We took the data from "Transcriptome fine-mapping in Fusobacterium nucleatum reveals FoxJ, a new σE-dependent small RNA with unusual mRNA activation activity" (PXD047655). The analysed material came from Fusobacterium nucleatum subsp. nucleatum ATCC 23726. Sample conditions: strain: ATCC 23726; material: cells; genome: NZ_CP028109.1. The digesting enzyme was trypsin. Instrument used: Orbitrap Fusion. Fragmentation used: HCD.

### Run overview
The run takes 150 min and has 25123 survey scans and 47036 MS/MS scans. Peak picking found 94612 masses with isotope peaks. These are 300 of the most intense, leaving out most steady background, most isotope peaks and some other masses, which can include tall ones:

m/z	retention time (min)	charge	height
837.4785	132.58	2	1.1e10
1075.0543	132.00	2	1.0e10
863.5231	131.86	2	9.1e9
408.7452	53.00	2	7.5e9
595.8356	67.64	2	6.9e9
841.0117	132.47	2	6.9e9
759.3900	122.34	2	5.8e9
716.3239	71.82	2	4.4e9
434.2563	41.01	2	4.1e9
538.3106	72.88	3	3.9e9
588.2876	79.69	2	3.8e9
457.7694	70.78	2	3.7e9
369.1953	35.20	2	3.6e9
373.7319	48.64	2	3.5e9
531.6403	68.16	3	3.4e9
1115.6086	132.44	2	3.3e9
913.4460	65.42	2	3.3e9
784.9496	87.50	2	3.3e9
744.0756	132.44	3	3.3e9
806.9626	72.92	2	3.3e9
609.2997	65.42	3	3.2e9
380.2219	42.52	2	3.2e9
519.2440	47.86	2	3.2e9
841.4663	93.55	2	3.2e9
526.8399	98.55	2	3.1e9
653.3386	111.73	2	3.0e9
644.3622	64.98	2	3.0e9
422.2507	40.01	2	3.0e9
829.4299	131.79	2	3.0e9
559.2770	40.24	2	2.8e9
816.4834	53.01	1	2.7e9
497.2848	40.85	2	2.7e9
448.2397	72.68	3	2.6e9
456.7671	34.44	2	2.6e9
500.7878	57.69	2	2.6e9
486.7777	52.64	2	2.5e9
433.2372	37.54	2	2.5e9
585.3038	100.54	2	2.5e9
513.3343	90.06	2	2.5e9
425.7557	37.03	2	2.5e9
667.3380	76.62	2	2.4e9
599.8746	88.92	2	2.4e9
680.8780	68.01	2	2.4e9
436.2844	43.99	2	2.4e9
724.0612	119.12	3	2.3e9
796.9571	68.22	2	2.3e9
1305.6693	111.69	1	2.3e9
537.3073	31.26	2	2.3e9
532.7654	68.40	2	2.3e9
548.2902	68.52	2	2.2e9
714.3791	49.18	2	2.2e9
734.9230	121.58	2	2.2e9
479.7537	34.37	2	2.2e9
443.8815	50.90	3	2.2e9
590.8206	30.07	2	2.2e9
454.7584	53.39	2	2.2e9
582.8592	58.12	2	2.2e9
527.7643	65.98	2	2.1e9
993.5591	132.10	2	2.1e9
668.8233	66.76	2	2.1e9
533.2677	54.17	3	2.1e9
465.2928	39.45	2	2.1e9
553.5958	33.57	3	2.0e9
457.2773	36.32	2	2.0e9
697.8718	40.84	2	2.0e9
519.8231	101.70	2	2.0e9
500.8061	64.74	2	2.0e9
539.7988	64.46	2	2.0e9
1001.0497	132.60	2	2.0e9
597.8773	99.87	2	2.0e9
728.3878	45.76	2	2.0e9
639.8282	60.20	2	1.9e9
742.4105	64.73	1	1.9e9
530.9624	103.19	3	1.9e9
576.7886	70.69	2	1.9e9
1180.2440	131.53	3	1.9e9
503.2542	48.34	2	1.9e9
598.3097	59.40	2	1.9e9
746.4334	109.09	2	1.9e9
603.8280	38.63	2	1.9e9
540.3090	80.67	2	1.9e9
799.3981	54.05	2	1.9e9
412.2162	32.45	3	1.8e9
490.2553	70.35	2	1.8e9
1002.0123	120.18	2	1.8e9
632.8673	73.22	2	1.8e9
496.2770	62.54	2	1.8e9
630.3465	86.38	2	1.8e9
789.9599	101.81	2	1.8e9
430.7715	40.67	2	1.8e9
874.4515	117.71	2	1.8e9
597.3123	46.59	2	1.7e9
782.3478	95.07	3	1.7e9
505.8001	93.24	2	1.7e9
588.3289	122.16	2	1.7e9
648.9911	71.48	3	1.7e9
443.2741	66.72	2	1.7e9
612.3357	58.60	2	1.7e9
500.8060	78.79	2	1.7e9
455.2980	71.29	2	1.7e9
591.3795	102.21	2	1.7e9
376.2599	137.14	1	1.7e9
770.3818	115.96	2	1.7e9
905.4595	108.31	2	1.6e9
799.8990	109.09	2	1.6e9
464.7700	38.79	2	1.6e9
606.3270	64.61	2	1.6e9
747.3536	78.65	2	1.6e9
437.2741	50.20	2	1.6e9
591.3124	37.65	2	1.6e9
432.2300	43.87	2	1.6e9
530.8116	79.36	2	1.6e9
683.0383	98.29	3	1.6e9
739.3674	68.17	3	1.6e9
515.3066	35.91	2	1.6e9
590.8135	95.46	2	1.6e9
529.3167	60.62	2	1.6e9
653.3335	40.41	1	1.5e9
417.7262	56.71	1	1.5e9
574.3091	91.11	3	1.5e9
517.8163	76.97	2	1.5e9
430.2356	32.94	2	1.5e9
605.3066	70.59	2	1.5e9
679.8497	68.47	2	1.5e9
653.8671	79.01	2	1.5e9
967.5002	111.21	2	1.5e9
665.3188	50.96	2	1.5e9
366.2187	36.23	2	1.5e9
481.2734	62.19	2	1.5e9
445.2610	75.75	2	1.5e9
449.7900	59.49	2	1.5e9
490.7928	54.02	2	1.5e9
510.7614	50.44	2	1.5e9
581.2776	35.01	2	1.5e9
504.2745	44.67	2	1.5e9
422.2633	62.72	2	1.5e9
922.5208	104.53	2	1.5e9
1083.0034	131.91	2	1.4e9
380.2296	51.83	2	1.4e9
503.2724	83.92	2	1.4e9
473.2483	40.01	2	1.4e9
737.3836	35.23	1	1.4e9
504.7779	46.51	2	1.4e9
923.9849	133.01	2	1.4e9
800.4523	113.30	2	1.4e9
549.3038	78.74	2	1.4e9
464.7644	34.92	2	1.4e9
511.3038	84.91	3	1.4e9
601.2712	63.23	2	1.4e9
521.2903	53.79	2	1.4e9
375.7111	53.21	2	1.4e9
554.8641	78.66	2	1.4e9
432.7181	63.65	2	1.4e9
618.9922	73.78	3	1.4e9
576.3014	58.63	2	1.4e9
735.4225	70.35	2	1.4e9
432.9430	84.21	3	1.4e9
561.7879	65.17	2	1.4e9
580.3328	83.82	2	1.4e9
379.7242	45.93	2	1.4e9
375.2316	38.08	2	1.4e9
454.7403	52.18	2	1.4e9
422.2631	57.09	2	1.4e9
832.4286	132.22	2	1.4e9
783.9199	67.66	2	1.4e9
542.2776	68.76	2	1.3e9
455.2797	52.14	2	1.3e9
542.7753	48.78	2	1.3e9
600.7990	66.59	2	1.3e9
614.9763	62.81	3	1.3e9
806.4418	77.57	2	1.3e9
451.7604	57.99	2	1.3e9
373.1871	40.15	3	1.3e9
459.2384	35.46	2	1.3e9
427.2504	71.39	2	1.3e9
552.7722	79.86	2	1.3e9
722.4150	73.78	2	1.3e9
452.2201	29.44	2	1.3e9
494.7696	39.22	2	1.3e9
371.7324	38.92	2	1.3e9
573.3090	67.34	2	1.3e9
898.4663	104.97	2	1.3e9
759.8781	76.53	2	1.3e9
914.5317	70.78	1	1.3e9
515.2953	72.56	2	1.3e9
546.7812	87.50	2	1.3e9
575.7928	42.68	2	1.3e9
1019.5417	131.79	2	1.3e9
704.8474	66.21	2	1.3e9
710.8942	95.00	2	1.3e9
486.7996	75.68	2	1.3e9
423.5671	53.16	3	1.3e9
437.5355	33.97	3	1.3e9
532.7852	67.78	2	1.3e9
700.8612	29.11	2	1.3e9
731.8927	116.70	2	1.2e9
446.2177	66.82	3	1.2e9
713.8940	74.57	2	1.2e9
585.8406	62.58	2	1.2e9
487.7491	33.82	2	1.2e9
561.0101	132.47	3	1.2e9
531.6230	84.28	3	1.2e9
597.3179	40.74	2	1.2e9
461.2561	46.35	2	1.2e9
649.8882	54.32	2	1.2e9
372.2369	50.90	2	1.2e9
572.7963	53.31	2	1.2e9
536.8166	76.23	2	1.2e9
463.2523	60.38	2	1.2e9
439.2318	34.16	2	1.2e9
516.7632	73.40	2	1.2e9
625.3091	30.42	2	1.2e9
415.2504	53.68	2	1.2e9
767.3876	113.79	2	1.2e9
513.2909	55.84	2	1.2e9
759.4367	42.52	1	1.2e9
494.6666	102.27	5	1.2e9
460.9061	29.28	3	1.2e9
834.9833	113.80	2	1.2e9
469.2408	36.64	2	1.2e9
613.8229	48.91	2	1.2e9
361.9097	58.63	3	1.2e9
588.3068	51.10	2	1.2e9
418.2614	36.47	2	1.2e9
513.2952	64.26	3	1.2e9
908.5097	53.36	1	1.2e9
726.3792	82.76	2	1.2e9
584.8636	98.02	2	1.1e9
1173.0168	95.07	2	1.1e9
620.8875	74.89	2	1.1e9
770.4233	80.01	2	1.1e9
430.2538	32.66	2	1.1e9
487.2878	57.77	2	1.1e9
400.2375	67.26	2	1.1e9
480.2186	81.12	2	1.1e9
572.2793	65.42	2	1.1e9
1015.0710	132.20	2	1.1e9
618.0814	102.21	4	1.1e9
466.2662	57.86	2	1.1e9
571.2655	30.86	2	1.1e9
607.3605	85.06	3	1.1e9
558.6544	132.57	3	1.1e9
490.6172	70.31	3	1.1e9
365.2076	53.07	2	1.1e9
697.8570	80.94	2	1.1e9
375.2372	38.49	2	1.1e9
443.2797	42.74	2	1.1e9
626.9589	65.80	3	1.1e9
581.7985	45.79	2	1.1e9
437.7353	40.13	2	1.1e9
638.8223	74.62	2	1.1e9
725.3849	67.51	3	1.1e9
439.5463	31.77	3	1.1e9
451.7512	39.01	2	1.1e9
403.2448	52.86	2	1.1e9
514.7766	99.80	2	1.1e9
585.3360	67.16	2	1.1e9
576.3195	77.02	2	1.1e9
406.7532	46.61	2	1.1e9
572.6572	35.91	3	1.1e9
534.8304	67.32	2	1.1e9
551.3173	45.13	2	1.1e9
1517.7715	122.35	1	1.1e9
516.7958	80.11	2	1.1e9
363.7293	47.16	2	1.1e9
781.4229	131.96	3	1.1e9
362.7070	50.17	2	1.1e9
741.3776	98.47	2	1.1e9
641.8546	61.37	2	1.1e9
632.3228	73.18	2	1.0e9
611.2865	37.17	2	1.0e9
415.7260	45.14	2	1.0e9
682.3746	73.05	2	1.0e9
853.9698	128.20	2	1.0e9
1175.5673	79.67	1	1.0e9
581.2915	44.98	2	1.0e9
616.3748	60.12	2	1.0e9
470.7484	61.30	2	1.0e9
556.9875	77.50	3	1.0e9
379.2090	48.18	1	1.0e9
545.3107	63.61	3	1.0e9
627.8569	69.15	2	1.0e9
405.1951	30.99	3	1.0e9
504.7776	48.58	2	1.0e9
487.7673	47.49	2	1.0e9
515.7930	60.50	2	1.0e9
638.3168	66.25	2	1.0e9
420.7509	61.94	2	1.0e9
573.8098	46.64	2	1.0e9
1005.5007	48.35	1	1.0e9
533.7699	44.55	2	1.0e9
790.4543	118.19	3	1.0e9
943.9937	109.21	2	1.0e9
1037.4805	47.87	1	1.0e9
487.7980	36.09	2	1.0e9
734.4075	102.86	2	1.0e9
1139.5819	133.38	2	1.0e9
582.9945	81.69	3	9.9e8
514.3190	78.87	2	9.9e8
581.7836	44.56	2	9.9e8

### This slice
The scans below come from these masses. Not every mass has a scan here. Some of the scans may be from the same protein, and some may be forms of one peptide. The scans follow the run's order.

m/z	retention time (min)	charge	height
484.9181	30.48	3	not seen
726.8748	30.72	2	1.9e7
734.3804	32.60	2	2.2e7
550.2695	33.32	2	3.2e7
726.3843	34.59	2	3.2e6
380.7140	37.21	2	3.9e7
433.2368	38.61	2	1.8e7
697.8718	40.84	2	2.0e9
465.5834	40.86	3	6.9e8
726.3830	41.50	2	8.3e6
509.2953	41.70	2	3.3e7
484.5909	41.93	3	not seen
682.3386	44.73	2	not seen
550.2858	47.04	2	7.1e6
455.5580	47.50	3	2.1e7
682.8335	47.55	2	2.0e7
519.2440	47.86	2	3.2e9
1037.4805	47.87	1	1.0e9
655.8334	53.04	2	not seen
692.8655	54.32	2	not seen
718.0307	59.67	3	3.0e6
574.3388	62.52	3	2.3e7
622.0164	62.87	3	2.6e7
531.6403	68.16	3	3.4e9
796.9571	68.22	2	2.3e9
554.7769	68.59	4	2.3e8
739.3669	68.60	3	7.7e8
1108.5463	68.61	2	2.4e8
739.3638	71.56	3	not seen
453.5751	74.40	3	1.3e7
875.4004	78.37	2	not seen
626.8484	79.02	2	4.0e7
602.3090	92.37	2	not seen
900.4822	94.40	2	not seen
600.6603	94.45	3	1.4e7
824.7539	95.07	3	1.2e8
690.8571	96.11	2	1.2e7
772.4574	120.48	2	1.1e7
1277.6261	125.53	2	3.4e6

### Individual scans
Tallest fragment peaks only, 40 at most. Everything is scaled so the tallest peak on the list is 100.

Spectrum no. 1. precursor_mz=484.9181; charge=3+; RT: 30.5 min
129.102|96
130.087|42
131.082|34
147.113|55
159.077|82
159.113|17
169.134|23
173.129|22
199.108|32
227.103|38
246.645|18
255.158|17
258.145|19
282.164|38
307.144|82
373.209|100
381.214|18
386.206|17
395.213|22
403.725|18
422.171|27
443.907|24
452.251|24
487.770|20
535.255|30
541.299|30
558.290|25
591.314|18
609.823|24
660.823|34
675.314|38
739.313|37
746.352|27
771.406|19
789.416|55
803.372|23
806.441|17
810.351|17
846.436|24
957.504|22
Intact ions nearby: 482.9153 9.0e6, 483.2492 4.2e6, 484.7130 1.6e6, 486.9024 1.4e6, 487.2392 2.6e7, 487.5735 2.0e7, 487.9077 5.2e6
Assignment: [Acetyl]-KEVM[Oxidation]PAPTPAPEK
Confidence: moderate
Alternative assignments: K[Acetyl]EVM[Oxidation]PAPTPAPEK (very weak)
The doubt is over which residue is modified.
From: Major outer membrane protein (HMPREF0397_1003, D5RCR8)
Interpreted peaks, assuming the first: 147.113 [y1] | 373.209 [y3] | 541.299 [y5] | 129.102 [y1-H2O] | 130.087 [y1-NH3] | 258.145 [y2-H2O] | 381.214 [b3-H2O]

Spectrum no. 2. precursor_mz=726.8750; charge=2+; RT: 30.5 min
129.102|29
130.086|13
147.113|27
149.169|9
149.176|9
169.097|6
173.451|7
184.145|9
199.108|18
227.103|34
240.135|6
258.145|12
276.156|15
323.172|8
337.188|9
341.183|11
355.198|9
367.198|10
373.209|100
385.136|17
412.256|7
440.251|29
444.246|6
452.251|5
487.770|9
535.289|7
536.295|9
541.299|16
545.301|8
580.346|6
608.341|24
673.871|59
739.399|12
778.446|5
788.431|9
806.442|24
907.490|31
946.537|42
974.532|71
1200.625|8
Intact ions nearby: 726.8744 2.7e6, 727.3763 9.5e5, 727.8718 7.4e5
Assignment: [Acetyl]-KEVM[Oxidation]PAPTPAPEK
Confidence: strong
Alternative assignments: K[Acetyl]EVM[Oxidation]PAPTPAPEK (very weak)
The doubt is over which residue is modified.
From: Major outer membrane protein (HMPREF0397_1003, D5RCR8)
Interpreted peaks, assuming the first: 147.113 [y1] | 276.156 [y2] | 373.209 [y3] | 444.246 [y4] | 541.299 [y5] | 739.399 [y7] | 907.490 [y9] | 129.102 [y1-H2O] | 130.086 [y1-NH3] | 258.145 [y2-H2O] | 355.198 [y3-H2O] | 367.198 [int. PAPT] | 535.289 [int. PAPTPA]

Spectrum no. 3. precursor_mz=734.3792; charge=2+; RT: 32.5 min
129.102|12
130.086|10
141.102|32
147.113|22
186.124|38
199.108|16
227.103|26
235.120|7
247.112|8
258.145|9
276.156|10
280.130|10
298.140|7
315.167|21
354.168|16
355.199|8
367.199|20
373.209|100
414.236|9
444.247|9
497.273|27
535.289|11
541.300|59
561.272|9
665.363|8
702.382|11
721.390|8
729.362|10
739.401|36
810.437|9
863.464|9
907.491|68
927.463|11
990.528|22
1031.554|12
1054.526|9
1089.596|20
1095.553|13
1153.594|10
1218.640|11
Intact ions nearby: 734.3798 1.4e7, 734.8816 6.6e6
Compared with scan 2, this peptide measures about 15.01 Da heavier. Shared peaks include scan 2's y1, y2, y3, y4, y5, y7 and y9.
Assignment: [Carbamidomethyl]-KEVM[Oxidation]PAPTPAPEK
Confidence: moderate
Alternative assignments: K[Carbamidomethyl]EVM[Oxidation]PAPTPAPEK (very weak)
The doubt is over which residue is modified.
From: Major outer membrane protein (HMPREF0397_1003, D5RCR8)
Interpreted peaks, assuming the first: 147.113 [y1] | 276.156 [y2] | 373.209 [y3] | 444.247 [y4] | 541.300 [y5] | 739.401 [y7] | 810.437 [y8] | 907.491 [y9] | 1054.526 [y10] | 1153.594 [y11] | 186.124 [b1] | 315.167 [b2] | 414.236 [b3] | 561.272 [b4] | 729.362 [b6] | 927.463 [b8] | 1095.553 [b10] | 129.102 [y1-H2O] | 130.086 [y1-NH3] | 258.145 [y2-H2O] | 355.199 [y3-H2O] | 721.390 [y7-H2O] | 990.528 [y10-CH4SO] | 1089.596 [y11-CH4SO] | 1218.640 [y12-CH4SO] | 298.140 [b2-NH3] | 497.273 [b4-CH4SO] | 665.363 [b6-CH4SO] | 863.464 [b8-CH4SO] | 1031.554 [b10-CH4SO] | 702.382 [precursor-CH4SO^2] | 199.108 [int. PT] | 227.103 [int. PE] | 247.112 [int. VM[Oxidation]] | 367.199 [int. PAPT] | 535.289 [int. PAPTPA]

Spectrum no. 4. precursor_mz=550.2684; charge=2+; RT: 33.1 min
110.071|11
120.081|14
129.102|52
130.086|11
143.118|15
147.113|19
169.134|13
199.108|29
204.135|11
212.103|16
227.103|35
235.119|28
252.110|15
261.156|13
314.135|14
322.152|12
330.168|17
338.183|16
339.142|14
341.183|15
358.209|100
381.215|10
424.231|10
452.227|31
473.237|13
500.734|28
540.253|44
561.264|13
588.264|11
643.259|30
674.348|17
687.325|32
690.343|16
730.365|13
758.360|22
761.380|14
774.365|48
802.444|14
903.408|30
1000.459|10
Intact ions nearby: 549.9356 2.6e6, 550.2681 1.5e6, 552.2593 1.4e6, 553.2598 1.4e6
Assignment: VPESVDDPNK
Confidence: very strong
From: UDP-glucose 4-epimerase (galE, D5RBX1)
Interpreted peaks: 147.113 [y1] | 261.156 [y2] | 358.209 [y3] | 473.237 [y4] | 588.264 [y5] | 774.365 [y7] | 903.408 [y8] | 1000.459 [y9] | 500.734 [y9^2] | 129.102 [y1-H2O] | 130.086 [y1-NH3] | 341.183 [y3-NH3] | 169.134 [a2] | 314.135 [int. PES] | 643.259 [int. PESVDD]
Probable second peptide in the scan: GGGRPDFAQAGGKDEGK, 3+, precursor 549.60. Ions: 204.135 [y2] | 540.253 [b6] | 687.325 [b7] | 690.343 [y7] | 758.360 [b8] | 761.380 [y8]

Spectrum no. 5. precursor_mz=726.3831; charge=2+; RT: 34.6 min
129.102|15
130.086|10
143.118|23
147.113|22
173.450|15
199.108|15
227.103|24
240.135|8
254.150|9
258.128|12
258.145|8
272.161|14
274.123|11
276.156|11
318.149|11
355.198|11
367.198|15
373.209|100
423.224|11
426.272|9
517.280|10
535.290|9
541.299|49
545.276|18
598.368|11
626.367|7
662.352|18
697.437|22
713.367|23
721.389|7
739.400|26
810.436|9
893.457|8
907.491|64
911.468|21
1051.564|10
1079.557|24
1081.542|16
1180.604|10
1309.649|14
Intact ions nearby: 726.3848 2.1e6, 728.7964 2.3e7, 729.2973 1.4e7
Against scan 2, the neutral mass is about 0.98 Da lighter. Recurring here: that scan's y1, y2, y3, y5, y7 and y9.
Assignment: KEVM[Carbamidomethyl]PAPTPAPEK
Confidence: moderate
From: Major outer membrane protein (HMPREF0397_1003, D5RCR8), if the peptide is right
Interpreted peaks: 147.113 [y1] | 276.156 [y2] | 373.209 [y3] | 541.299 [y5] | 739.400 [y7] | 810.436 [y8] | 907.491 [y9] | 258.145 [b2] | 545.276 [b4] | 713.367 [b6] | 911.468 [b8] | 1079.557 [b10] | 129.102 [y1-H2O] | 130.086 [y1-NH3] | 355.198 [y3-H2O] | 721.389 [y7-H2O] | 240.135 [b2-H2O] | 893.457 [b8-H2O] | 517.280 [a4] | 1051.564 [a10] | 199.108 [int. PT] | 227.103 [int. PE] | 367.198 [int. PAPT] | 535.290 [int. PAPTPA]

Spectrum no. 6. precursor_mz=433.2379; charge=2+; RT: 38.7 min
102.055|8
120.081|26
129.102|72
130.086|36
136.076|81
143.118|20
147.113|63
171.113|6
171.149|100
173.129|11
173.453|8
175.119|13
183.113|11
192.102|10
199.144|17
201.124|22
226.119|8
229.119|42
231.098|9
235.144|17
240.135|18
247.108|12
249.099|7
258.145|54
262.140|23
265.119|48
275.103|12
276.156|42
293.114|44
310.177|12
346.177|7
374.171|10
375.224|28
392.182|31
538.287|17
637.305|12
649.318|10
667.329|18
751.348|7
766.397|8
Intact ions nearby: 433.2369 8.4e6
Assignment: VVEYVEK
Confidence: very strong
From: Major outer membrane protein (HMPREF0397_1003, D5RCR8)
Interpreted peaks: 147.113 [y1] | 276.156 [y2] | 375.224 [y3] | 538.287 [y4] | 667.329 [y5] | 766.397 [y6] | 199.144 [b2] | 129.102 [y1-H2O] | 130.086 [y1-NH3] | 258.145 [y2-H2O] | 649.318 [y5-H2O] | 310.177 [b3-H2O] | 171.149 [a2] | 201.124 [int. VE-CO] | 229.119 [int. VE] | 265.119 [int. EY-CO] | 275.103 [int. EY-H2O] | 293.114 [int. EY] | 374.171 [int. VEY-H2O] | 392.182 [int. VEY] | 102.055 [imm E] | 136.076 [imm Y]

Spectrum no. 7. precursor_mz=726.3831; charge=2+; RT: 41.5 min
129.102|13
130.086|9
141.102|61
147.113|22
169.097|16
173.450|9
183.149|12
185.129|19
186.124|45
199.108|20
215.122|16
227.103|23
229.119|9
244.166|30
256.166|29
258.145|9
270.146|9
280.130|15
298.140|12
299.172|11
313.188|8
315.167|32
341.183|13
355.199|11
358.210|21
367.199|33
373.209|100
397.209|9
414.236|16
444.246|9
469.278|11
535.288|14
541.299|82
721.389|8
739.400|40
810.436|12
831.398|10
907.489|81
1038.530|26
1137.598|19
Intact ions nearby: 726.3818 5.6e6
Against scan 2, this peptide measures about 0.98 Da lighter. Recurring here: that scan's y1, y3, y4, y5, y7 and y9.
Assignment: [Carbamidomethyl]-KEVMPAPTPAPEK
Confidence: moderate
Alternative assignments: K[Carbamidomethyl]EVMPAPTPAPEK (very weak)
The doubt is over which residue is modified.
From: Major outer membrane protein (HMPREF0397_1003, D5RCR8)
Interpreted peaks, assuming the first: 147.113 [y1] | 373.209 [y3] | 444.246 [y4] | 541.299 [y5] | 739.400 [y7] | 810.436 [y8] | 907.489 [y9] | 1038.530 [y10] | 1137.598 [y11] | 186.124 [b1] | 315.167 [b2] | 414.236 [b3] | 129.102 [y1-H2O] | 130.086 [y1-NH3] | 258.145 [y2-H2O] | 355.199 [y3-H2O] | 721.389 [y7-H2O] | 298.140 [b2-NH3] | 397.209 [b3-NH3] | 141.102 [int. PA-CO] | 169.097 [int. PA] | 199.108 [int. PT] | 227.103 [int. PE] | 229.119 [int. EV] | 270.146 [int. APT] | 367.199 [int. PAPT] | 535.288 [int. PAPTPA]

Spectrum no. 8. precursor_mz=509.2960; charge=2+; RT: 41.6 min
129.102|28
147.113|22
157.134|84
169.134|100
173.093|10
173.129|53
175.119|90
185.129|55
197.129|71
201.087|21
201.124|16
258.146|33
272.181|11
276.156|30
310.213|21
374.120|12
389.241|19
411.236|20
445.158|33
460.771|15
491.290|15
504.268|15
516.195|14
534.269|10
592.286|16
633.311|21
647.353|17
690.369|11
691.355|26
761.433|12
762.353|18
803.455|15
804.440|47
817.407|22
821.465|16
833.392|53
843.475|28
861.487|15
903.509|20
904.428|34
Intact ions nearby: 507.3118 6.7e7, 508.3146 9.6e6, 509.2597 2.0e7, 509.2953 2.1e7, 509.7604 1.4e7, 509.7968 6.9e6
Assignment: PVIVYRDR
Confidence: strong
From: Major outer membrane protein (HMPREF0397_1003, D5RCR8)
Interpreted peaks: 175.119 [y1] | 821.465 [y6] | 411.236 [y6^2] | 460.771 [y7^2] | 197.129 [b2] | 310.213 [b3] | 843.475 [b7] | 592.286 [y4-NH3] | 690.369 [y5-H2O] | 691.355 [y5-NH3] | 803.455 [y6-H2O] | 804.440 [y6-NH3] | 903.509 [y7-NH3] | 169.134 [a2] | 534.269 [int. VYRD]

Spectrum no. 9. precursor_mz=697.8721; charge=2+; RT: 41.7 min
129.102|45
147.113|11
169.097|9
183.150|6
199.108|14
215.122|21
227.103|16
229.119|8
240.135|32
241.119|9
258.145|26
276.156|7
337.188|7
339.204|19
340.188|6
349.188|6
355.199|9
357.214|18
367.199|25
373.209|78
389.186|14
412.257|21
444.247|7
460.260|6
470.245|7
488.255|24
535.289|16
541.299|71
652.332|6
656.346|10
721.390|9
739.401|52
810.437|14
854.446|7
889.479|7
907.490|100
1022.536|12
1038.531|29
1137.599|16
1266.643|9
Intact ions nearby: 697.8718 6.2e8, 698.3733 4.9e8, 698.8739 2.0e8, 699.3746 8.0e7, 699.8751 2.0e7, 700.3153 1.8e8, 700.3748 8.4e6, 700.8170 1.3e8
Relative to scan 2, this peptide measures about 58.01 Da lighter. The peaks in common include that scan's y1, y2, y3, y4, y5, y7 and y9.
Assignment: KEVMPAPTPAPEK
Confidence: very strong
From: Major outer membrane protein (HMPREF0397_1003, D5RCR8)
Interpreted peaks: 147.113 [y1] | 276.156 [y2] | 373.209 [y3] | 444.247 [y4] | 541.299 [y5] | 739.401 [y7] | 810.437 [y8] | 907.490 [y9] | 1038.531 [y10] | 1137.599 [y11] | 1266.643 [y12] | 258.145 [b2] | 357.214 [b3] | 488.255 [b4] | 656.346 [b6] | 854.446 [b8] | 1022.536 [b10] | 129.102 [y1-H2O] | 355.199 [y3-H2O] | 721.390 [y7-H2O] | 889.479 [y9-H2O] | 240.135 [b2-H2O] | 241.119 [b2-NH3] | 339.204 [b3-H2O] | 340.188 [b3-NH3] | 470.245 [b4-H2O] | 460.260 [a4] | 169.097 [int. PA] | 199.108 [int. PT] | 227.103 [int. PE] | 229.119 [int. EV] | 367.199 [int. PAPT] | 535.289 [int. PAPTPA]

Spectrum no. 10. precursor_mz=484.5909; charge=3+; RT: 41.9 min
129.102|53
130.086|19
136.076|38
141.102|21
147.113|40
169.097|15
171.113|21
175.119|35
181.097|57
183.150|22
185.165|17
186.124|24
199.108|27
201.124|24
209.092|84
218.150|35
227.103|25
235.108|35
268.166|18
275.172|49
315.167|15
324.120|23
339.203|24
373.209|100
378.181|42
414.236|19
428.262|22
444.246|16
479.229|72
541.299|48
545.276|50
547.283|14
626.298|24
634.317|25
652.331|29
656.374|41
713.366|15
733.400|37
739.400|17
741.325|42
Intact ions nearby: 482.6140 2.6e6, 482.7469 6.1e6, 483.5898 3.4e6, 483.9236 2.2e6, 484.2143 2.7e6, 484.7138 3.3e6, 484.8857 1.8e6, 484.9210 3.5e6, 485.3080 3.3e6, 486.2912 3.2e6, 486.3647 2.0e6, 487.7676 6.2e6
Relative to scan 9, the neutral mass is about 57.02 Da heavier. Recurring here: scan 9's y1, y3, y4, y5 and y7. Moved by the same mass: that scan's b2 to 315.167, b3 to 414.236, b4 to 545.276, b6 to 713.366.
Assignment: K[Carbamidomethyl]EVMPAPTPAPEK
Confidence: weak
Alternative assignments: [Carbamidomethyl]-KEVMPAPTPAPEK (weak)
The doubt is over which residue is modified.
From: Major outer membrane protein (HMPREF0397_1003, D5RCR8)
Interpreted peaks, assuming the first: 147.113 [y1] | 373.209 [y3] | 444.246 [y4] | 541.299 [y5] | 739.400 [y7] | 315.167 [b2] | 414.236 [b3] | 545.276 [b4] | 713.366 [b6] | 129.102 [y1-H2O] | 130.086 [y1-NH3] | 199.108 [b3-NH3^2]

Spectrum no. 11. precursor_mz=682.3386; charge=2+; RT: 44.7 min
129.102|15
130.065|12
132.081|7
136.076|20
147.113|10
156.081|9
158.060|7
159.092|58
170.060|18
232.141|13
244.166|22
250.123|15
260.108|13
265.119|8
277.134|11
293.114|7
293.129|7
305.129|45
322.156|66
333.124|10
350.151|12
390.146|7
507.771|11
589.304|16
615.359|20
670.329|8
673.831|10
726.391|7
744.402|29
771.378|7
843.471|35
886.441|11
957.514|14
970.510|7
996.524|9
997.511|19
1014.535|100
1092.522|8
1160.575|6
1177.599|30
Assignment: WYGNVENRTPK
Confidence: very strong
From: Major outer membrane protein (HMPREF0397_1003, D5RCR8)
Interpreted peaks: 147.113 [y1] | 244.166 [y2] | 615.359 [y5] | 744.402 [y6] | 843.471 [y7] | 957.514 [y8] | 1014.535 [y9] | 507.771 [y9^2] | 1177.599 [y10] | 589.304 [y10^2] | 350.151 [b2] | 129.102 [y1-H2O] | 726.391 [y6-H2O] | 996.524 [y9-H2O] | 997.511 [y9-NH3] | 1160.575 [y10-NH3] | 322.156 [a2] | 673.831 [precursor-NH3^2] | 136.076 [imm Y] | 159.092 [imm W]

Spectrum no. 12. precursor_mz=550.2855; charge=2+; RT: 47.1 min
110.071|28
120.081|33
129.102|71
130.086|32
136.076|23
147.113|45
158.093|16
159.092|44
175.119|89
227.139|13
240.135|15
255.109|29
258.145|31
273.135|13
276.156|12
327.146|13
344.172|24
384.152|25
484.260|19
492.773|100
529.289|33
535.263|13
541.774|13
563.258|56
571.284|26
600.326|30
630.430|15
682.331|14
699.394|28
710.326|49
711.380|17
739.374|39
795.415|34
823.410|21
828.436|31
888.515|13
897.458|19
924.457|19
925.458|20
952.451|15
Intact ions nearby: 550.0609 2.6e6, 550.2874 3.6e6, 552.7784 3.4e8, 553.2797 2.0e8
Assignment: DREVAPAWR
Confidence: very strong
From: Major outer membrane protein (HMPREF0397_1003, D5RCR8)
Interpreted peaks: 175.119 [y1] | 529.289 [y4] | 600.326 [y5] | 699.394 [y6] | 828.436 [y7] | 492.773 [y8^2] | 571.284 [b5] | 739.374 [b7] | 925.458 [b8] | 158.093 [y1-NH3] | 344.172 [y2-NH3] | 484.260 [y8-NH3^2] | 255.109 [b2-NH3] | 384.152 [b3-NH3] | 711.380 [a7] | 897.458 [a8] | 541.774 [precursor-NH3^2] | 240.135 [int. APA] | 159.092 [imm W]

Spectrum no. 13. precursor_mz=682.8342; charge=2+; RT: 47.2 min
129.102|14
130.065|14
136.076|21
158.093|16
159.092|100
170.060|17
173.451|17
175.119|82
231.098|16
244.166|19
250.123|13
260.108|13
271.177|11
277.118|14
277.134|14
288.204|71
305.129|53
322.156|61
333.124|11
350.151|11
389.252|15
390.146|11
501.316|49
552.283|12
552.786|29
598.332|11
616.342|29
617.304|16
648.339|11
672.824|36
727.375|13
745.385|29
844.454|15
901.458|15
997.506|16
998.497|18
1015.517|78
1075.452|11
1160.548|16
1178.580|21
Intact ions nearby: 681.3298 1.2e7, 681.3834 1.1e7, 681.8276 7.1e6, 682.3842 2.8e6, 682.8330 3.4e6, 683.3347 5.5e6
Against scan 11, this peptide measures about 0.99 Da heavier. Recurring here: that scan's b2 and y2. Moved by the same mass: that scan's y5 to 616.342, y6 to 745.385, y7 to 844.454, y9 to 1015.517, y10 to 1178.580.
Assignment: WYGNVEN[Deamidated]RTPK
Confidence: very strong
From: Major outer membrane protein (HMPREF0397_1003, D5RCR8)
Interpreted peaks: 244.166 [y2] | 501.316 [y4] | 616.342 [y5] | 745.385 [y6] | 844.454 [y7] | 1015.517 [y9] | 1178.580 [y10] | 350.151 [b2] | 129.102 [y1-H2O] | 598.332 [y5-H2O] | 727.375 [y6-H2O] | 997.506 [y9-H2O] | 998.497 [y9-NH3] | 322.156 [a2] | 136.076 [imm Y] | 159.092 [imm W]

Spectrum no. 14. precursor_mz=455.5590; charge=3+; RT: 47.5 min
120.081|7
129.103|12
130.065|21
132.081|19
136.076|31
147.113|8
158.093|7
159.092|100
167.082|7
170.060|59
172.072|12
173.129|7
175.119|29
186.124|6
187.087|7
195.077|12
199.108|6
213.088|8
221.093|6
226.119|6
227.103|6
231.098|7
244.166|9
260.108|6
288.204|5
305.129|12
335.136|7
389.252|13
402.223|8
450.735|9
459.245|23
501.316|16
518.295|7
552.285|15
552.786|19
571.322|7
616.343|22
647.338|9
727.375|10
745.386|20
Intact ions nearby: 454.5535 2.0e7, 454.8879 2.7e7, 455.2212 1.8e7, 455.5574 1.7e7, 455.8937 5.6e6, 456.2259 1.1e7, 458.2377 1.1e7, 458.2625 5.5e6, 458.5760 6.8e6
Same neutral mass as scan 13, at another charge and at about the same time. The peaks in common include scan 13's y2, y4, y5 and y6.
Assignment: WYGNVEN[Deamidated]RTPK
Confidence: very strong
From: Major outer membrane protein (HMPREF0397_1003, D5RCR8)
Interpreted peaks: 147.113 [y1] | 244.166 [y2] | 501.316 [y4] | 616.343 [y5] | 745.386 [y6] | 129.103 [y1-H2O] | 727.375 [y6-H2O] | 335.136 [int. YGN] | 136.076 [imm Y] | 159.092 [imm W]

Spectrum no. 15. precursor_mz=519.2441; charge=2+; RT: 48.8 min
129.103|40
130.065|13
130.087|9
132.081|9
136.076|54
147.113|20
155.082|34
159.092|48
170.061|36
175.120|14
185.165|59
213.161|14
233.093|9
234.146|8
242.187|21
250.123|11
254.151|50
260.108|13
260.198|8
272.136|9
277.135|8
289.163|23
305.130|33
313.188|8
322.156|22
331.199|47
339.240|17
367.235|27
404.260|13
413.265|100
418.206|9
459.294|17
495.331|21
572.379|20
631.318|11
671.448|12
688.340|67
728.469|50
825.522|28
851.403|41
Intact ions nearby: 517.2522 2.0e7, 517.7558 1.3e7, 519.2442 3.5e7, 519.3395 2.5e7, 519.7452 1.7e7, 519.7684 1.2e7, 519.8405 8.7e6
Relative to scan 11, the neutral mass is about 326.19 Da lighter. Moved by the same mass: that scan's y5 to 289.163 (y2 here), y6 to 418.206 (y3 here), y8 to 631.318 (y5 here), y9 to 688.340 (y6 here), y10 to 851.403 (y7 here).
Assignment: WYGNVENR
Confidence: very strong
From: Major outer membrane protein (HMPREF0397_1003, D5RCR8)
Interpreted peaks: 175.120 [y1] | 289.163 [y2] | 418.206 [y3] | 631.318 [y5] | 688.340 [y6] | 851.403 [y7] | 272.136 [y2-NH3] | 322.156 [a2] | 136.076 [imm Y] | 159.092 [imm W]
Probable second peptide in the scan: LVPGVLKPSK, 2+, precursor 519.34. Ions: 147.113 [y1] | 213.161 [b2] | 234.146 [y2] | 331.199 [y3] | 367.235 [b4] | 459.294 [y4] | 572.379 [y5] | 671.448 [y6] | 728.469 [y7] | 825.522 [y8]

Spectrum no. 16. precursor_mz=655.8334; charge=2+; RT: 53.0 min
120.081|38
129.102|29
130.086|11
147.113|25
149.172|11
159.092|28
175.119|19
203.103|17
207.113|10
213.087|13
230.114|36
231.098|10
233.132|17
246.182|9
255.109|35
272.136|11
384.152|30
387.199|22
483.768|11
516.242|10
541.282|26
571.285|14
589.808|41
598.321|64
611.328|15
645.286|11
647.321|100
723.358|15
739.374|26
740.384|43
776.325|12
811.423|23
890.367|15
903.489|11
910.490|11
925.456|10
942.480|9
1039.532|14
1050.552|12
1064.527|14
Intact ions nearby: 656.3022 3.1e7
Against scan 12, the neutral mass is about 211.10 Da heavier. Recurring here: that scan's b5, b7 and b8. Shifted by that mass, divided by the ion's charge: that scan's y4 to 740.384 (y6 here), y5 to 811.423 (y7 here), y6 to 910.490 (y8 here), y7 to 1039.532 (y9 here), y8^2 to 598.321 (y10^2 here).
Assignment: DREVAPAWRPN
Confidence: very strong
From: Major outer membrane protein (HMPREF0397_1003, D5RCR8)
Interpreted peaks: 230.114 [y2] | 740.384 [y6] | 811.423 [y7] | 910.490 [y8] | 1039.532 [y9] | 598.321 [y10^2] | 272.136 [b2] | 571.285 [b5] | 739.374 [b7] | 925.456 [b8] | 541.282 [b9^2] | 589.808 [b10^2] | 213.087 [y2-NH3] | 723.358 [y6-NH3] | 255.109 [b2-NH3] | 384.152 [b3-NH3] | 1064.527 [b9-NH3] | 647.321 [precursor-NH3^2] | 159.092 [imm W]

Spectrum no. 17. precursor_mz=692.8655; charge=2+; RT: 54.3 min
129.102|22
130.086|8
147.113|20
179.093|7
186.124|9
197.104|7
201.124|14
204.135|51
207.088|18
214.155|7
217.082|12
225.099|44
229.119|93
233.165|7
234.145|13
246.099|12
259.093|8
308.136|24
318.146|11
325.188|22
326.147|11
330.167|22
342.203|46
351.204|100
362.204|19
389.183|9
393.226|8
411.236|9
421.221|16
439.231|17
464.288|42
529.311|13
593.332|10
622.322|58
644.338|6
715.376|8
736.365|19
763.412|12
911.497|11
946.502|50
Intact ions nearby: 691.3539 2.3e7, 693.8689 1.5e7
Assignment: HSTIPINPYGASK
Confidence: very strong
From: UDP-glucose 4-epimerase (galE, D5RBX1)
Interpreted peaks: 147.113 [y1] | 234.145 [y2] | 362.204 [y4] | 622.322 [y6] | 736.365 [y7] | 946.502 [y9] | 225.099 [b2] | 326.147 [b3] | 439.231 [b4] | 325.188 [b6^2] | 763.412 [b7] | 129.102 [y1-H2O] | 130.086 [y1-NH3] | 207.088 [b2-H2O] | 308.136 [b3-H2O] | 421.221 [b4-H2O] | 197.104 [a2] | 411.236 [a4] | 318.146 [int. PYG] | 389.183 [int. PYGA]

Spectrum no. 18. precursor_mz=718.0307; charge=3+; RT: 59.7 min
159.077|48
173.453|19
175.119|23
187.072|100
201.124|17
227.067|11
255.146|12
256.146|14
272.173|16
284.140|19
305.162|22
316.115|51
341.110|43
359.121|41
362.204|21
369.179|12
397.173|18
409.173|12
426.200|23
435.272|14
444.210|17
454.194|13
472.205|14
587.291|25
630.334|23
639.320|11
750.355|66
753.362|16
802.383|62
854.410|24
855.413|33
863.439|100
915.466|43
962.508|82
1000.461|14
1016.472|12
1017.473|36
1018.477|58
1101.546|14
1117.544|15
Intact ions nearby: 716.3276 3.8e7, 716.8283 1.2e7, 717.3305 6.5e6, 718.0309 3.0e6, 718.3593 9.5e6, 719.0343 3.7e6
Assignment: TPKKEDPASPWLGDNVNAGR
Confidence: strong
From: Major outer membrane protein (HMPREF0397_1003, D5RCR8)
Interpreted peaks: 175.119 [y1] | 630.334 [y6] | 802.383 [y8] | 915.466 [y9] | 1101.546 [y10] | 753.362 [b14-NH3^2]

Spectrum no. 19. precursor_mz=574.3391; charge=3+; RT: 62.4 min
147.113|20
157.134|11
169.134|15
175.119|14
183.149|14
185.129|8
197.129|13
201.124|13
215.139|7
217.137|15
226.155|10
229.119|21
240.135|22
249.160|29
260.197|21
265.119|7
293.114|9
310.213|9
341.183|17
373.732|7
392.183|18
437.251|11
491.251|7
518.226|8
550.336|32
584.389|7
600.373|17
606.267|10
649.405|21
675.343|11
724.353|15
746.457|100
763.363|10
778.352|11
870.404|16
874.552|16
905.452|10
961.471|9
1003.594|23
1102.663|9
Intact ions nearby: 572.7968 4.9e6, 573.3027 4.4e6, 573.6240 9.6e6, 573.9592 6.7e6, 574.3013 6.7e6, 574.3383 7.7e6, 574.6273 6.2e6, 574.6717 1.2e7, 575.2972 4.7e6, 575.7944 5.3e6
Assignment: KVVEYVEKPVIVYR
Confidence: very strong
From: Major outer membrane protein (HMPREF0397_1003, D5RCR8)
Interpreted peaks: 175.119 [y1] | 437.251 [y3] | 550.336 [y4] | 649.405 [y5] | 746.457 [y6] | 373.732 [y6^2] | 874.552 [y7] | 1003.594 [y8] | 1102.663 [y9] | 310.213 [b3-NH3] | 392.183 [int. VEY] | 491.251 [int. VVEY]

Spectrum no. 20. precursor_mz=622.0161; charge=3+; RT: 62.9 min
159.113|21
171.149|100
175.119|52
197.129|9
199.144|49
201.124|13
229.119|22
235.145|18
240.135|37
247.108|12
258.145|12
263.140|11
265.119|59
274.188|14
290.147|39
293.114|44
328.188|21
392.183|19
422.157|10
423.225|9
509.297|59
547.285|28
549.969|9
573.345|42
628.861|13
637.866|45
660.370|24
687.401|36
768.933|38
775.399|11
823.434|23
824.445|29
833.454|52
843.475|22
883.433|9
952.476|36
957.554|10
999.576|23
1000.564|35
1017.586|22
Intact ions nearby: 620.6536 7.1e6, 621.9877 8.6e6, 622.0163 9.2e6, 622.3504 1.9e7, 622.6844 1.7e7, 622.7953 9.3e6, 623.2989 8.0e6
Assignment: VVEYVEKPVIVYRDR
Confidence: very strong
From: Major outer membrane protein (HMPREF0397_1003, D5RCR8)
Interpreted peaks: 175.119 [y1] | 290.147 [y2] | 1017.586 [y8] | 509.297 [y8^2] | 573.345 [y9^2] | 637.866 [y10^2] | 687.401 [y11^2] | 768.933 [y12^2] | 833.454 [y13^2] | 199.144 [b2] | 328.188 [b3] | 999.576 [y8-H2O] | 1000.564 [y8-NH3] | 628.861 [y10-H2O^2] | 824.445 [y13-H2O^2] | 171.149 [a2] | 197.129 [int. PV] | 201.124 [int. VE-CO] | 229.119 [int. VE] | 235.145 [int. YV-CO] | 240.135 [int. EK-H2O] | 258.145 [int. EK] | 263.140 [int. YV] | 392.183 [int. VEY]
Probable second peptide in the scan: YEEYLSGEVR, 2+, precursor 622.79. Ions: 274.188 [y2] | 293.114 [b2] | 422.157 [b3] | 547.285 [y5] | 660.370 [y6] | 823.434 [y7] | 952.476 [y8]

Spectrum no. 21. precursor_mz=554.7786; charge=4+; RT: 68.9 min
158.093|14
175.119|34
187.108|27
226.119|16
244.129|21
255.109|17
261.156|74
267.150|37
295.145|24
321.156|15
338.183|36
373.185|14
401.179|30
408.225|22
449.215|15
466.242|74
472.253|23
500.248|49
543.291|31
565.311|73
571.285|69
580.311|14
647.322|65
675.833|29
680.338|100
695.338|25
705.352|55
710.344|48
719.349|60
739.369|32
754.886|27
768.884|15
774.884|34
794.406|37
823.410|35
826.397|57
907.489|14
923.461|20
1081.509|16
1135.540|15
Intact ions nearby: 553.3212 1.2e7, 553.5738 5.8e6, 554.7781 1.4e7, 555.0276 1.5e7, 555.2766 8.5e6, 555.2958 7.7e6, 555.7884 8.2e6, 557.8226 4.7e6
Relative to scan 16, the neutral mass is about 905.43 Da heavier. Shared peaks include that scan's b5 and b7. Moved by the same mass: that scan's y2 to 1135.540 (y10 here).
Assignment: DREVAPAWRPN[Deamidated]GSVDVQYR
Confidence: very strong
From: Major outer membrane protein (HMPREF0397_1003, D5RCR8)
Interpreted peaks: 175.119 [y1] | 338.183 [y2] | 466.242 [y3] | 565.311 [y4] | 680.338 [y5] | 923.461 [y8] | 1135.540 [y10] | 774.884 [y13^2] | 823.410 [y14^2] | 401.179 [b3] | 500.248 [b4] | 571.285 [b5] | 739.369 [b7] | 647.322 [b11^2] | 675.833 [b12^2] | 719.349 [b13^2] | 768.884 [b14^2] | 826.397 [b15^2] | 158.093 [y1-NH3] | 321.156 [y2-NH3] | 449.215 [y3-NH3] | 255.109 [b2-NH3] | 710.344 [b13-H2O^2] | 373.185 [a3] | 472.253 [a4] | 543.291 [a5] | 187.108 [int. SV] | 226.119 [int. GSV-H2O] | 244.129 [int. GSV]

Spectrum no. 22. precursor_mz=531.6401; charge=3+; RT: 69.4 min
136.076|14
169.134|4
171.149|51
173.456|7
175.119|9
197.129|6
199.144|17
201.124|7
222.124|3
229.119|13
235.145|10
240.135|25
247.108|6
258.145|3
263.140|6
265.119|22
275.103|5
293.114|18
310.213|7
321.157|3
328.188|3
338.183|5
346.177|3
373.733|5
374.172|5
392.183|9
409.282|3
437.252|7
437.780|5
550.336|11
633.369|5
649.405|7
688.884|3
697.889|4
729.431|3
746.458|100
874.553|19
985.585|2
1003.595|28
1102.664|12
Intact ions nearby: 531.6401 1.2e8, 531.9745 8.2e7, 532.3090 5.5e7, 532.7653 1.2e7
Relative to scan 19, this peptide measures about 128.10 Da lighter. Shared peaks include scan 19's y3, y4, y5, y6, y6^2, y7, y8 and y9.
Assignment: VVEYVEKPVIVYR
Confidence: very strong
From: Major outer membrane protein (HMPREF0397_1003, D5RCR8)
Interpreted peaks: 175.119 [y1] | 338.183 [y2] | 437.252 [y3] | 550.336 [y4] | 649.405 [y5] | 746.458 [y6] | 373.733 [y6^2] | 874.553 [y7] | 437.780 [y7^2] | 1003.595 [y8] | 1102.664 [y9] | 633.369 [y10^2] | 697.889 [y11^2] | 199.144 [b2] | 328.188 [b3] | 321.157 [y2-NH3] | 729.431 [y6-NH3] | 985.585 [y8-H2O] | 688.884 [y11-H2O^2] | 171.149 [a2] | 169.134 [int. PV-CO] | 197.129 [int. PV] | 201.124 [int. VE-CO] | 229.119 [int. VE] | 235.145 [int. YV-CO] | 240.135 [int. EK-H2O] | 258.145 [int. EK] | 263.140 [int. YV] | 265.119 [int. EY-CO] | 275.103 [int. EY-H2O] | 293.114 [int. EY] | 310.213 [int. PVI] | 374.172 [int. VEY-H2O] | 392.183 [int. VEY] | 409.282 [int. PVIV] | 136.076 [imm Y]

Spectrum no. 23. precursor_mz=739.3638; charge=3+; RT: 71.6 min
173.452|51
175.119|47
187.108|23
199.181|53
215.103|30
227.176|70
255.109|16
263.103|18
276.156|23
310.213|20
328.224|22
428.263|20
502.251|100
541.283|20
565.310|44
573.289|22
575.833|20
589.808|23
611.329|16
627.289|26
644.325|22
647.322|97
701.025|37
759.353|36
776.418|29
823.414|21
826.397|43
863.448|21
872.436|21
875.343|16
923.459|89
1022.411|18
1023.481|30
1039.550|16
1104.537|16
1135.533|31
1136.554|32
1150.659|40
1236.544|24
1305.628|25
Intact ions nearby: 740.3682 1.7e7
The same neutral mass as scan 21, at another charge, but 3 min later. The peaks in common include that scan's b11^2, b15^2, y1, y4, y8, y10 and y14^2.
Assignment: DREVAPAWRPN[Deamidated]GSVDVQYR
Confidence: strong
From: Major outer membrane protein (HMPREF0397_1003, D5RCR8)
Interpreted peaks: 175.119 [y1] | 565.310 [y4] | 923.459 [y8] | 1135.533 [y10] | 823.414 [y14^2] | 701.025 [y18^3] | 541.283 [b9^2] | 589.808 [b10^2] | 647.322 [b11^2] | 826.397 [b15^2] | 255.109 [b2-NH3]

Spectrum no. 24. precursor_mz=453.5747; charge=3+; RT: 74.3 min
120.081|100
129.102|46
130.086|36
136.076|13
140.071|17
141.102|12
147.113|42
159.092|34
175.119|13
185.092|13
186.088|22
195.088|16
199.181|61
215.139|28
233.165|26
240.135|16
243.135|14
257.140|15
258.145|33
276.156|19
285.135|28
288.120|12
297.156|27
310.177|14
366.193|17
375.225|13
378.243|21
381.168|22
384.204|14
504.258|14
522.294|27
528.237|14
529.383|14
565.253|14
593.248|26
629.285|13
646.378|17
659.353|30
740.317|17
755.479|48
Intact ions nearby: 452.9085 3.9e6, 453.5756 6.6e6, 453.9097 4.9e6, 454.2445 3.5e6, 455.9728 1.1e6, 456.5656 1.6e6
Assignment: IIETGWHFVEK
Confidence: very strong
From: UDP-glucose 4-epimerase (galE, D5RBX1)
Interpreted peaks: 147.113 [y1] | 276.156 [y2] | 375.225 [y3] | 522.294 [y4] | 659.353 [y5] | 129.102 [y1-H2O] | 130.086 [y1-NH3] | 258.145 [y2-H2O] | 199.181 [a2] | 215.139 [int. IE-CO] | 243.135 [int. IE] | 257.140 [int. HF-CO] | 285.135 [int. HF] | 288.120 [int. ETG] | 381.168 [int. GWH] | 384.204 [int. HFV] | 528.237 [int. GWHF] | 120.081 [imm F] | 159.092 [imm W]

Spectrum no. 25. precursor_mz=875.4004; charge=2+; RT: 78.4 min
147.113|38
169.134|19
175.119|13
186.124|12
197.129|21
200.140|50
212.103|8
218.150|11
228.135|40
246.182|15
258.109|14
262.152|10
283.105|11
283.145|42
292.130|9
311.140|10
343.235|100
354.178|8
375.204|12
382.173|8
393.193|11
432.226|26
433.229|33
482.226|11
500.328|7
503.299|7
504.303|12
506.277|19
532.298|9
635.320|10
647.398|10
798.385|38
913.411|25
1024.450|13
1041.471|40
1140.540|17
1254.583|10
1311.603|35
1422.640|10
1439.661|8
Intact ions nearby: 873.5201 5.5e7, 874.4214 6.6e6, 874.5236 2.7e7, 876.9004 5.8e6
Assignment: FYQGNVQDYELMSR
Confidence: very strong
From: UDP-glucose 4-epimerase (galE, D5RBX1)
Interpreted peaks: 175.119 [y1] | 262.152 [y2] | 393.193 [y3] | 506.277 [y4] | 635.320 [y5] | 798.385 [y6] | 913.411 [y7] | 1041.471 [y8] | 1140.540 [y9] | 1254.583 [y10] | 1311.603 [y11] | 1439.661 [y12] | 311.140 [b2] | 1024.450 [y8-NH3] | 1422.640 [y12-NH3] | 283.145 [a2]

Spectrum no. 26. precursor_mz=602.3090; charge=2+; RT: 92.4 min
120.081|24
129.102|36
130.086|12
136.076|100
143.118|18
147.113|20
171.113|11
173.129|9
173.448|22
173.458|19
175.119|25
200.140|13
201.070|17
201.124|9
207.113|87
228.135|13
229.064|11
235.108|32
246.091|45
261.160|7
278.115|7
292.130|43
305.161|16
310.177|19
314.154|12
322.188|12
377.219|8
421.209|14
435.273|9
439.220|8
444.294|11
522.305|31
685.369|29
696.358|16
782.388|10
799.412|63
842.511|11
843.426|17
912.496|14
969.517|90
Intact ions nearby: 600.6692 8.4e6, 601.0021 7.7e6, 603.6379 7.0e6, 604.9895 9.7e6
Assignment: AYGLNYSIFR
Confidence: strong
From: UDP-glucose 4-epimerase (galE, D5RBX1)
Interpreted peaks: 175.119 [y1] | 322.188 [y2] | 435.273 [y3] | 522.305 [y4] | 685.369 [y5] | 799.412 [y6] | 912.496 [y7] | 969.517 [y8] | 235.108 [b2] | 292.130 [b3] | 305.161 [y2-NH3] | 782.388 [y6-NH3] | 207.113 [a2] | 143.118 [int. GL-CO] | 171.113 [int. GL] | 173.129 [int. SI-CO] | 200.140 [int. LN-CO] | 201.124 [int. SI] | 228.135 [int. LN] | 261.160 [int. IF] | 278.115 [int. NY] | 120.081 [imm F] | 136.076 [imm Y]

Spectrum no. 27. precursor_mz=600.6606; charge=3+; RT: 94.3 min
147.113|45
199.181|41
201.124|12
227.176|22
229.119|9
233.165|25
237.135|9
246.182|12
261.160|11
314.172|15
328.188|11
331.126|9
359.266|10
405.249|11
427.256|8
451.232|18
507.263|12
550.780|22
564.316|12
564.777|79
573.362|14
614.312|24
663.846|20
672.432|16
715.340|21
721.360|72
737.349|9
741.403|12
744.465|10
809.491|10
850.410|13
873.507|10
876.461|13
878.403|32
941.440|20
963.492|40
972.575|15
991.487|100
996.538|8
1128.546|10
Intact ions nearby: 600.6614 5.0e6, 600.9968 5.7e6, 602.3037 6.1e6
Assignment: DGTGIRDYIHVVDLVK
Confidence: very strong
From: UDP-glucose 4-epimerase (galE, D5RBX1)
Interpreted peaks: 147.113 [y1] | 246.182 [y2] | 359.266 [y3] | 573.362 [y5] | 672.432 [y6] | 809.491 [y7] | 405.249 [y7^2] | 331.126 [b4] | 715.340 [b7] | 878.403 [b8] | 991.487 [b9] | 1128.546 [b10] | 564.777 [b10^2] | 614.312 [b11^2] | 663.846 [b12^2] | 721.360 [b13^2] | 850.410 [a8] | 963.492 [a9] | 201.124 [int. DL-CO] | 229.119 [int. DL] | 237.135 [int. HV] | 314.172 [int. VVD] | 328.188 [int. VDL] | 427.256 [int. VVDL] | 451.232 [int. HVVD]

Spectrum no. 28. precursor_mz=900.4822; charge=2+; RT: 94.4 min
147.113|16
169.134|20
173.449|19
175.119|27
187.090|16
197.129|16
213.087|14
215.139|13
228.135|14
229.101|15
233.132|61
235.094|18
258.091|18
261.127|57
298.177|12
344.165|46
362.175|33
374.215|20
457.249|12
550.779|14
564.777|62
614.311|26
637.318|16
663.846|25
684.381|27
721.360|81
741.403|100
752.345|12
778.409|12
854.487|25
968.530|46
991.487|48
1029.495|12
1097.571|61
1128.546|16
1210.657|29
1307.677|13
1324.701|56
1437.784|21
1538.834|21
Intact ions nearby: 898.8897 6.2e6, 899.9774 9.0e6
Assignment: M[Oxidation]ITINLENIGPNVAQR selected as M+1
Confidence: strong
From: Cell division protein SepF (HMPREF0397_0207, D5RAH2)
Interpreted peaks: 175.119 [y1] | 374.215 [y3] | 684.381 [y6] | 741.403 [y7] | 854.487 [y8] | 968.530 [y9] | 1097.571 [y10] | 1210.657 [y11] | 1324.701 [y12] | 1437.784 [y13] | 1538.834 [y14] | 261.127 [b2] | 362.175 [b3] | 1307.677 [y12-NH3] | 197.129 [b2-CH4SO] | 298.177 [b3-CH4SO] | 344.165 [b3-H2O] | 457.249 [b4-H2O] | 233.132 [a2] | 215.139 [int. IT] | 228.135 [int. IN]

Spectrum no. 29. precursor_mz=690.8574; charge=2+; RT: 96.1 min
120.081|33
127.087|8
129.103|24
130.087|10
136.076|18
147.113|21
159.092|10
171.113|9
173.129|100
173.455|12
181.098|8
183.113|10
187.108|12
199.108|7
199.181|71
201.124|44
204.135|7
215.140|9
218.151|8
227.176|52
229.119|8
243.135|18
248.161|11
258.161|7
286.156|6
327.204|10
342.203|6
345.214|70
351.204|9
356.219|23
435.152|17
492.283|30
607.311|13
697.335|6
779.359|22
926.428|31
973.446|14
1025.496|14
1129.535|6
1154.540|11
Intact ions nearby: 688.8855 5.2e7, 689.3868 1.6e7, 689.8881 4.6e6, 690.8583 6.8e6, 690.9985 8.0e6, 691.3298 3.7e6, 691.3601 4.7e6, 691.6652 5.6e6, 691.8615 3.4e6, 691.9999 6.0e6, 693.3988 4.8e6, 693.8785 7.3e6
Assignment: ILEVFGDDFPTK
Confidence: very strong
From: UDP-glucose 4-epimerase (galE, D5RBX1)
Interpreted peaks: 147.113 [y1] | 248.161 [y2] | 345.214 [y3] | 492.283 [y4] | 607.311 [y5] | 779.359 [y7] | 926.428 [y8] | 1025.496 [y9] | 1154.540 [y10] | 227.176 [b2] | 356.219 [b3] | 129.103 [y1-H2O] | 130.087 [y1-NH3] | 327.204 [y3-H2O] | 199.181 [a2] | 171.113 [int. PT-CO] | 181.098 [int. PT-H2O] | 199.108 [int. PT] | 201.124 [int. EV-CO] | 215.140 [int. LE-CO] | 229.119 [int. EV] | 243.135 [int. LE] | 342.203 [int. LEV] | 435.152 [int. FGDD] | 120.081 [imm F]

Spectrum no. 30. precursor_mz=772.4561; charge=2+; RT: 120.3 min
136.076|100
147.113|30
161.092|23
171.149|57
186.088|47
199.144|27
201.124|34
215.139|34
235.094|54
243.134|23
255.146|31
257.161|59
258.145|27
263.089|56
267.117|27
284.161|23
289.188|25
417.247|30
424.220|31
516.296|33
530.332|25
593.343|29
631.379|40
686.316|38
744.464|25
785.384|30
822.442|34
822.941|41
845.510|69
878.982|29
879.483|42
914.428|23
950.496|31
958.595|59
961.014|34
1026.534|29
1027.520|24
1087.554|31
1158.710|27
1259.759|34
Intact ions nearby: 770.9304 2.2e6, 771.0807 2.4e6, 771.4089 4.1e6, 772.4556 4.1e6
Assignment: GAGVTSLITLTLQAAK
Confidence: very strong
From: UDP-glucose 4-epimerase (galE, D5RBX1)
Interpreted peaks: 147.113 [y1] | 289.188 [y3] | 417.247 [y4] | 530.332 [y5] | 631.379 [y6] | 744.464 [y7] | 845.510 [y8] | 958.595 [y9] | 1158.710 [y11] | 1259.759 [y12] | 186.088 [b3] | 201.124 [y2-NH3] | 258.145 [int. GVT]

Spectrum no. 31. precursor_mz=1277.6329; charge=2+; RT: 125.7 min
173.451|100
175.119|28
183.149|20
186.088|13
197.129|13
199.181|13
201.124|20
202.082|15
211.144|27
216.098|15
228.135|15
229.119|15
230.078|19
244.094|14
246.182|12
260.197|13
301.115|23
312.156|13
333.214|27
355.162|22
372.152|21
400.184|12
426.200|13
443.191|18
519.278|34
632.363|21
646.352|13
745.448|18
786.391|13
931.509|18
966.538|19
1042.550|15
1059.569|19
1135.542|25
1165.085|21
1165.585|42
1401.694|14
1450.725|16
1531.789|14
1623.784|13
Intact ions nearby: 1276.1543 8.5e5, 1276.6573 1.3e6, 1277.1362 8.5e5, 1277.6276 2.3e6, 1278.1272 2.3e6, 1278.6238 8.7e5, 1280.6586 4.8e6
Assignment: NESNIFNLGNGNGFSVLETVEAAR selected as M+2
Confidence: very weak
Alternative assignments: NESNIFNLGNGN[Deamidated]GFSVLETVEAAR selected as M+1 (very weak)
Deamidation and a 13C precursor both add about 1 Da.
From: UDP-glucose 4-epimerase (galE, D5RBX1), if the peptide is right
Interpreted peaks, assuming the first: 175.119 [y1] | 646.352 [y6] | 244.094 [b2] | 216.098 [a2]

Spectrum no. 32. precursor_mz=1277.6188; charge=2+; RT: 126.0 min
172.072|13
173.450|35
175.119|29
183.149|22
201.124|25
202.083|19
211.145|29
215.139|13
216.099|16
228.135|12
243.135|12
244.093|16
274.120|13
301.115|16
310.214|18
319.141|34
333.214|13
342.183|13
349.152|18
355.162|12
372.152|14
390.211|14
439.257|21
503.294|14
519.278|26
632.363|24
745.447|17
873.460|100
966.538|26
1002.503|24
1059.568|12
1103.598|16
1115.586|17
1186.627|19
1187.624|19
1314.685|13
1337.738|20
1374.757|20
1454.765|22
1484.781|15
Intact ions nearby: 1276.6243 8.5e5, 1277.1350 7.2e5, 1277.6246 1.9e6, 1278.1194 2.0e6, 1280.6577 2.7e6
Assignment: NESNIFNLGN[Deamidated]GNGFSVLETVEAAR selected as M+1
Confidence: very weak
Alternative assignments: NESNIFNLGNGN[Deamidated]GFSVLETVEAAR selected as M+1 (very weak); NESN[Deamidated]IFNLGNGNGFSVLETVEAAR selected as M+1 (very weak)
From: UDP-glucose 4-epimerase (galE, D5RBX1), if the peptide is right
Interpreted peaks, assuming the first: 175.119 [y1] | 244.093 [b2] | 216.099 [a2]

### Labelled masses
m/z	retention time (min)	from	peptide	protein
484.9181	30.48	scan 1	[Acetyl]-KEVM[Oxidation]PAPTPAPEK (site uncertain)	Major outer membrane protein (D5RCR8)
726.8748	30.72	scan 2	[Acetyl]-KEVM[Oxidation]PAPTPAPEK (site uncertain)	Major outer membrane protein (D5RCR8)
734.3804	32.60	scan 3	[Carbamidomethyl]-KEVM[Oxidation]PAPTPAPEK (site uncertain)	Major outer membrane protein (D5RCR8)
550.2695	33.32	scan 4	VPESVDDPNK	galE
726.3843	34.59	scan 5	KEVM[Carbamidomethyl]PAPTPAPEK (uncertain)	Major outer membrane protein (D5RCR8), if the peptide is right
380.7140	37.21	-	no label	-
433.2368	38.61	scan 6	VVEYVEK	Major outer membrane protein (D5RCR8)
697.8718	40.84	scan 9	KEVMPAPTPAPEK	Major outer membrane protein (D5RCR8)
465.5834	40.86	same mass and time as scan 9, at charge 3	KEVMPAPTPAPEK	Major outer membrane protein (D5RCR8)
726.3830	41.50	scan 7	[Carbamidomethyl]-KEVMPAPTPAPEK (site uncertain)	Major outer membrane protein (D5RCR8)
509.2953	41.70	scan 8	PVIVYRDR	Major outer membrane protein (D5RCR8)
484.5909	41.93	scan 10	K[Carbamidomethyl]EVMPAPTPAPEK (site uncertain)	Major outer membrane protein (D5RCR8)
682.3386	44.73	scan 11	WYGNVENRTPK	Major outer membrane protein (D5RCR8)
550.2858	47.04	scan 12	DREVAPAWR	Major outer membrane protein (D5RCR8)
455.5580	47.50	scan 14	WYGNVEN[Deamidated]RTPK	Major outer membrane protein (D5RCR8)
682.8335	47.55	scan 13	WYGNVEN[Deamidated]RTPK	Major outer membrane protein (D5RCR8)
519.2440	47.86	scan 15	WYGNVENR	Major outer membrane protein (D5RCR8)
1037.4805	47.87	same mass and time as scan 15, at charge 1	WYGNVENR	Major outer membrane protein (D5RCR8)
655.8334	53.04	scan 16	DREVAPAWRPN	Major outer membrane protein (D5RCR8)
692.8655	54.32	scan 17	HSTIPINPYGASK	galE
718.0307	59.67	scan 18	TPKKEDPASPWLGDNVNAGR	Major outer membrane protein (D5RCR8)
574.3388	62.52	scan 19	KVVEYVEKPVIVYR	Major outer membrane protein (D5RCR8)
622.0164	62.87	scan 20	VVEYVEKPVIVYRDR	Major outer membrane protein (D5RCR8)
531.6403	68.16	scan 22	VVEYVEKPVIVYR	Major outer membrane protein (D5RCR8)
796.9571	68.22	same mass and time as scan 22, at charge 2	VVEYVEKPVIVYR	Major outer membrane protein (D5RCR8)
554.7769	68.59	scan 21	DREVAPAWRPN[Deamidated]GSVDVQYR	Major outer membrane protein (D5RCR8)
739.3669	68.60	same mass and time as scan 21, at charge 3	DREVAPAWRPN[Deamidated]GSVDVQYR	Major outer membrane protein (D5RCR8)
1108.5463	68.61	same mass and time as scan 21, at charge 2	DREVAPAWRPN[Deamidated]GSVDVQYR	Major outer membrane protein (D5RCR8)
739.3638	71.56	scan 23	DREVAPAWRPN[Deamidated]GSVDVQYR	Major outer membrane protein (D5RCR8)
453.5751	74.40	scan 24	IIETGWHFVEK	galE
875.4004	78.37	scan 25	FYQGNVQDYELMSR	galE
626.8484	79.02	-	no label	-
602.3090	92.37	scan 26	AYGLNYSIFR	galE
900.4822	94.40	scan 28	M[Oxidation]ITINLENIGPNVAQR selected as M+1	Cell division protein SepF (D5RAH2)
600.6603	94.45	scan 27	DGTGIRDYIHVVDLVK	galE
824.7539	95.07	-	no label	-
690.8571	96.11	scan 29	ILEVFGDDFPTK	galE
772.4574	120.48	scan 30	GAGVTSLITLTLQAAK	galE
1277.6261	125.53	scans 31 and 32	NESNIFNLGNGNGFSVLETVEAAR selected as M+2 (only a guess)	galE, if the peptide is right

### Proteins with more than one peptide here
- Scans 1, 2, 3, 6, 7, 8, 9, 10, 11, 12, 13, 14, 15, 16, 18, 19, 20, 21, 22 and 23: 12 peptides of Major outer membrane protein (HMPREF0397_1003, D5RCR8). These scans cover residues 21-93 of its 368 residues. Scan 5 may belong here too.
- Scans 4, 17, 24, 25, 26, 27, 29 and 30: 8 peptides of UDP-glucose 4-epimerase (galE, D5RBX1). These scans cover residues 48-61, 80-89, 135-147, 160-169, 186-201, 206-233 and 313-323 of its 324 residues. Scans 31 and 32 may belong here too.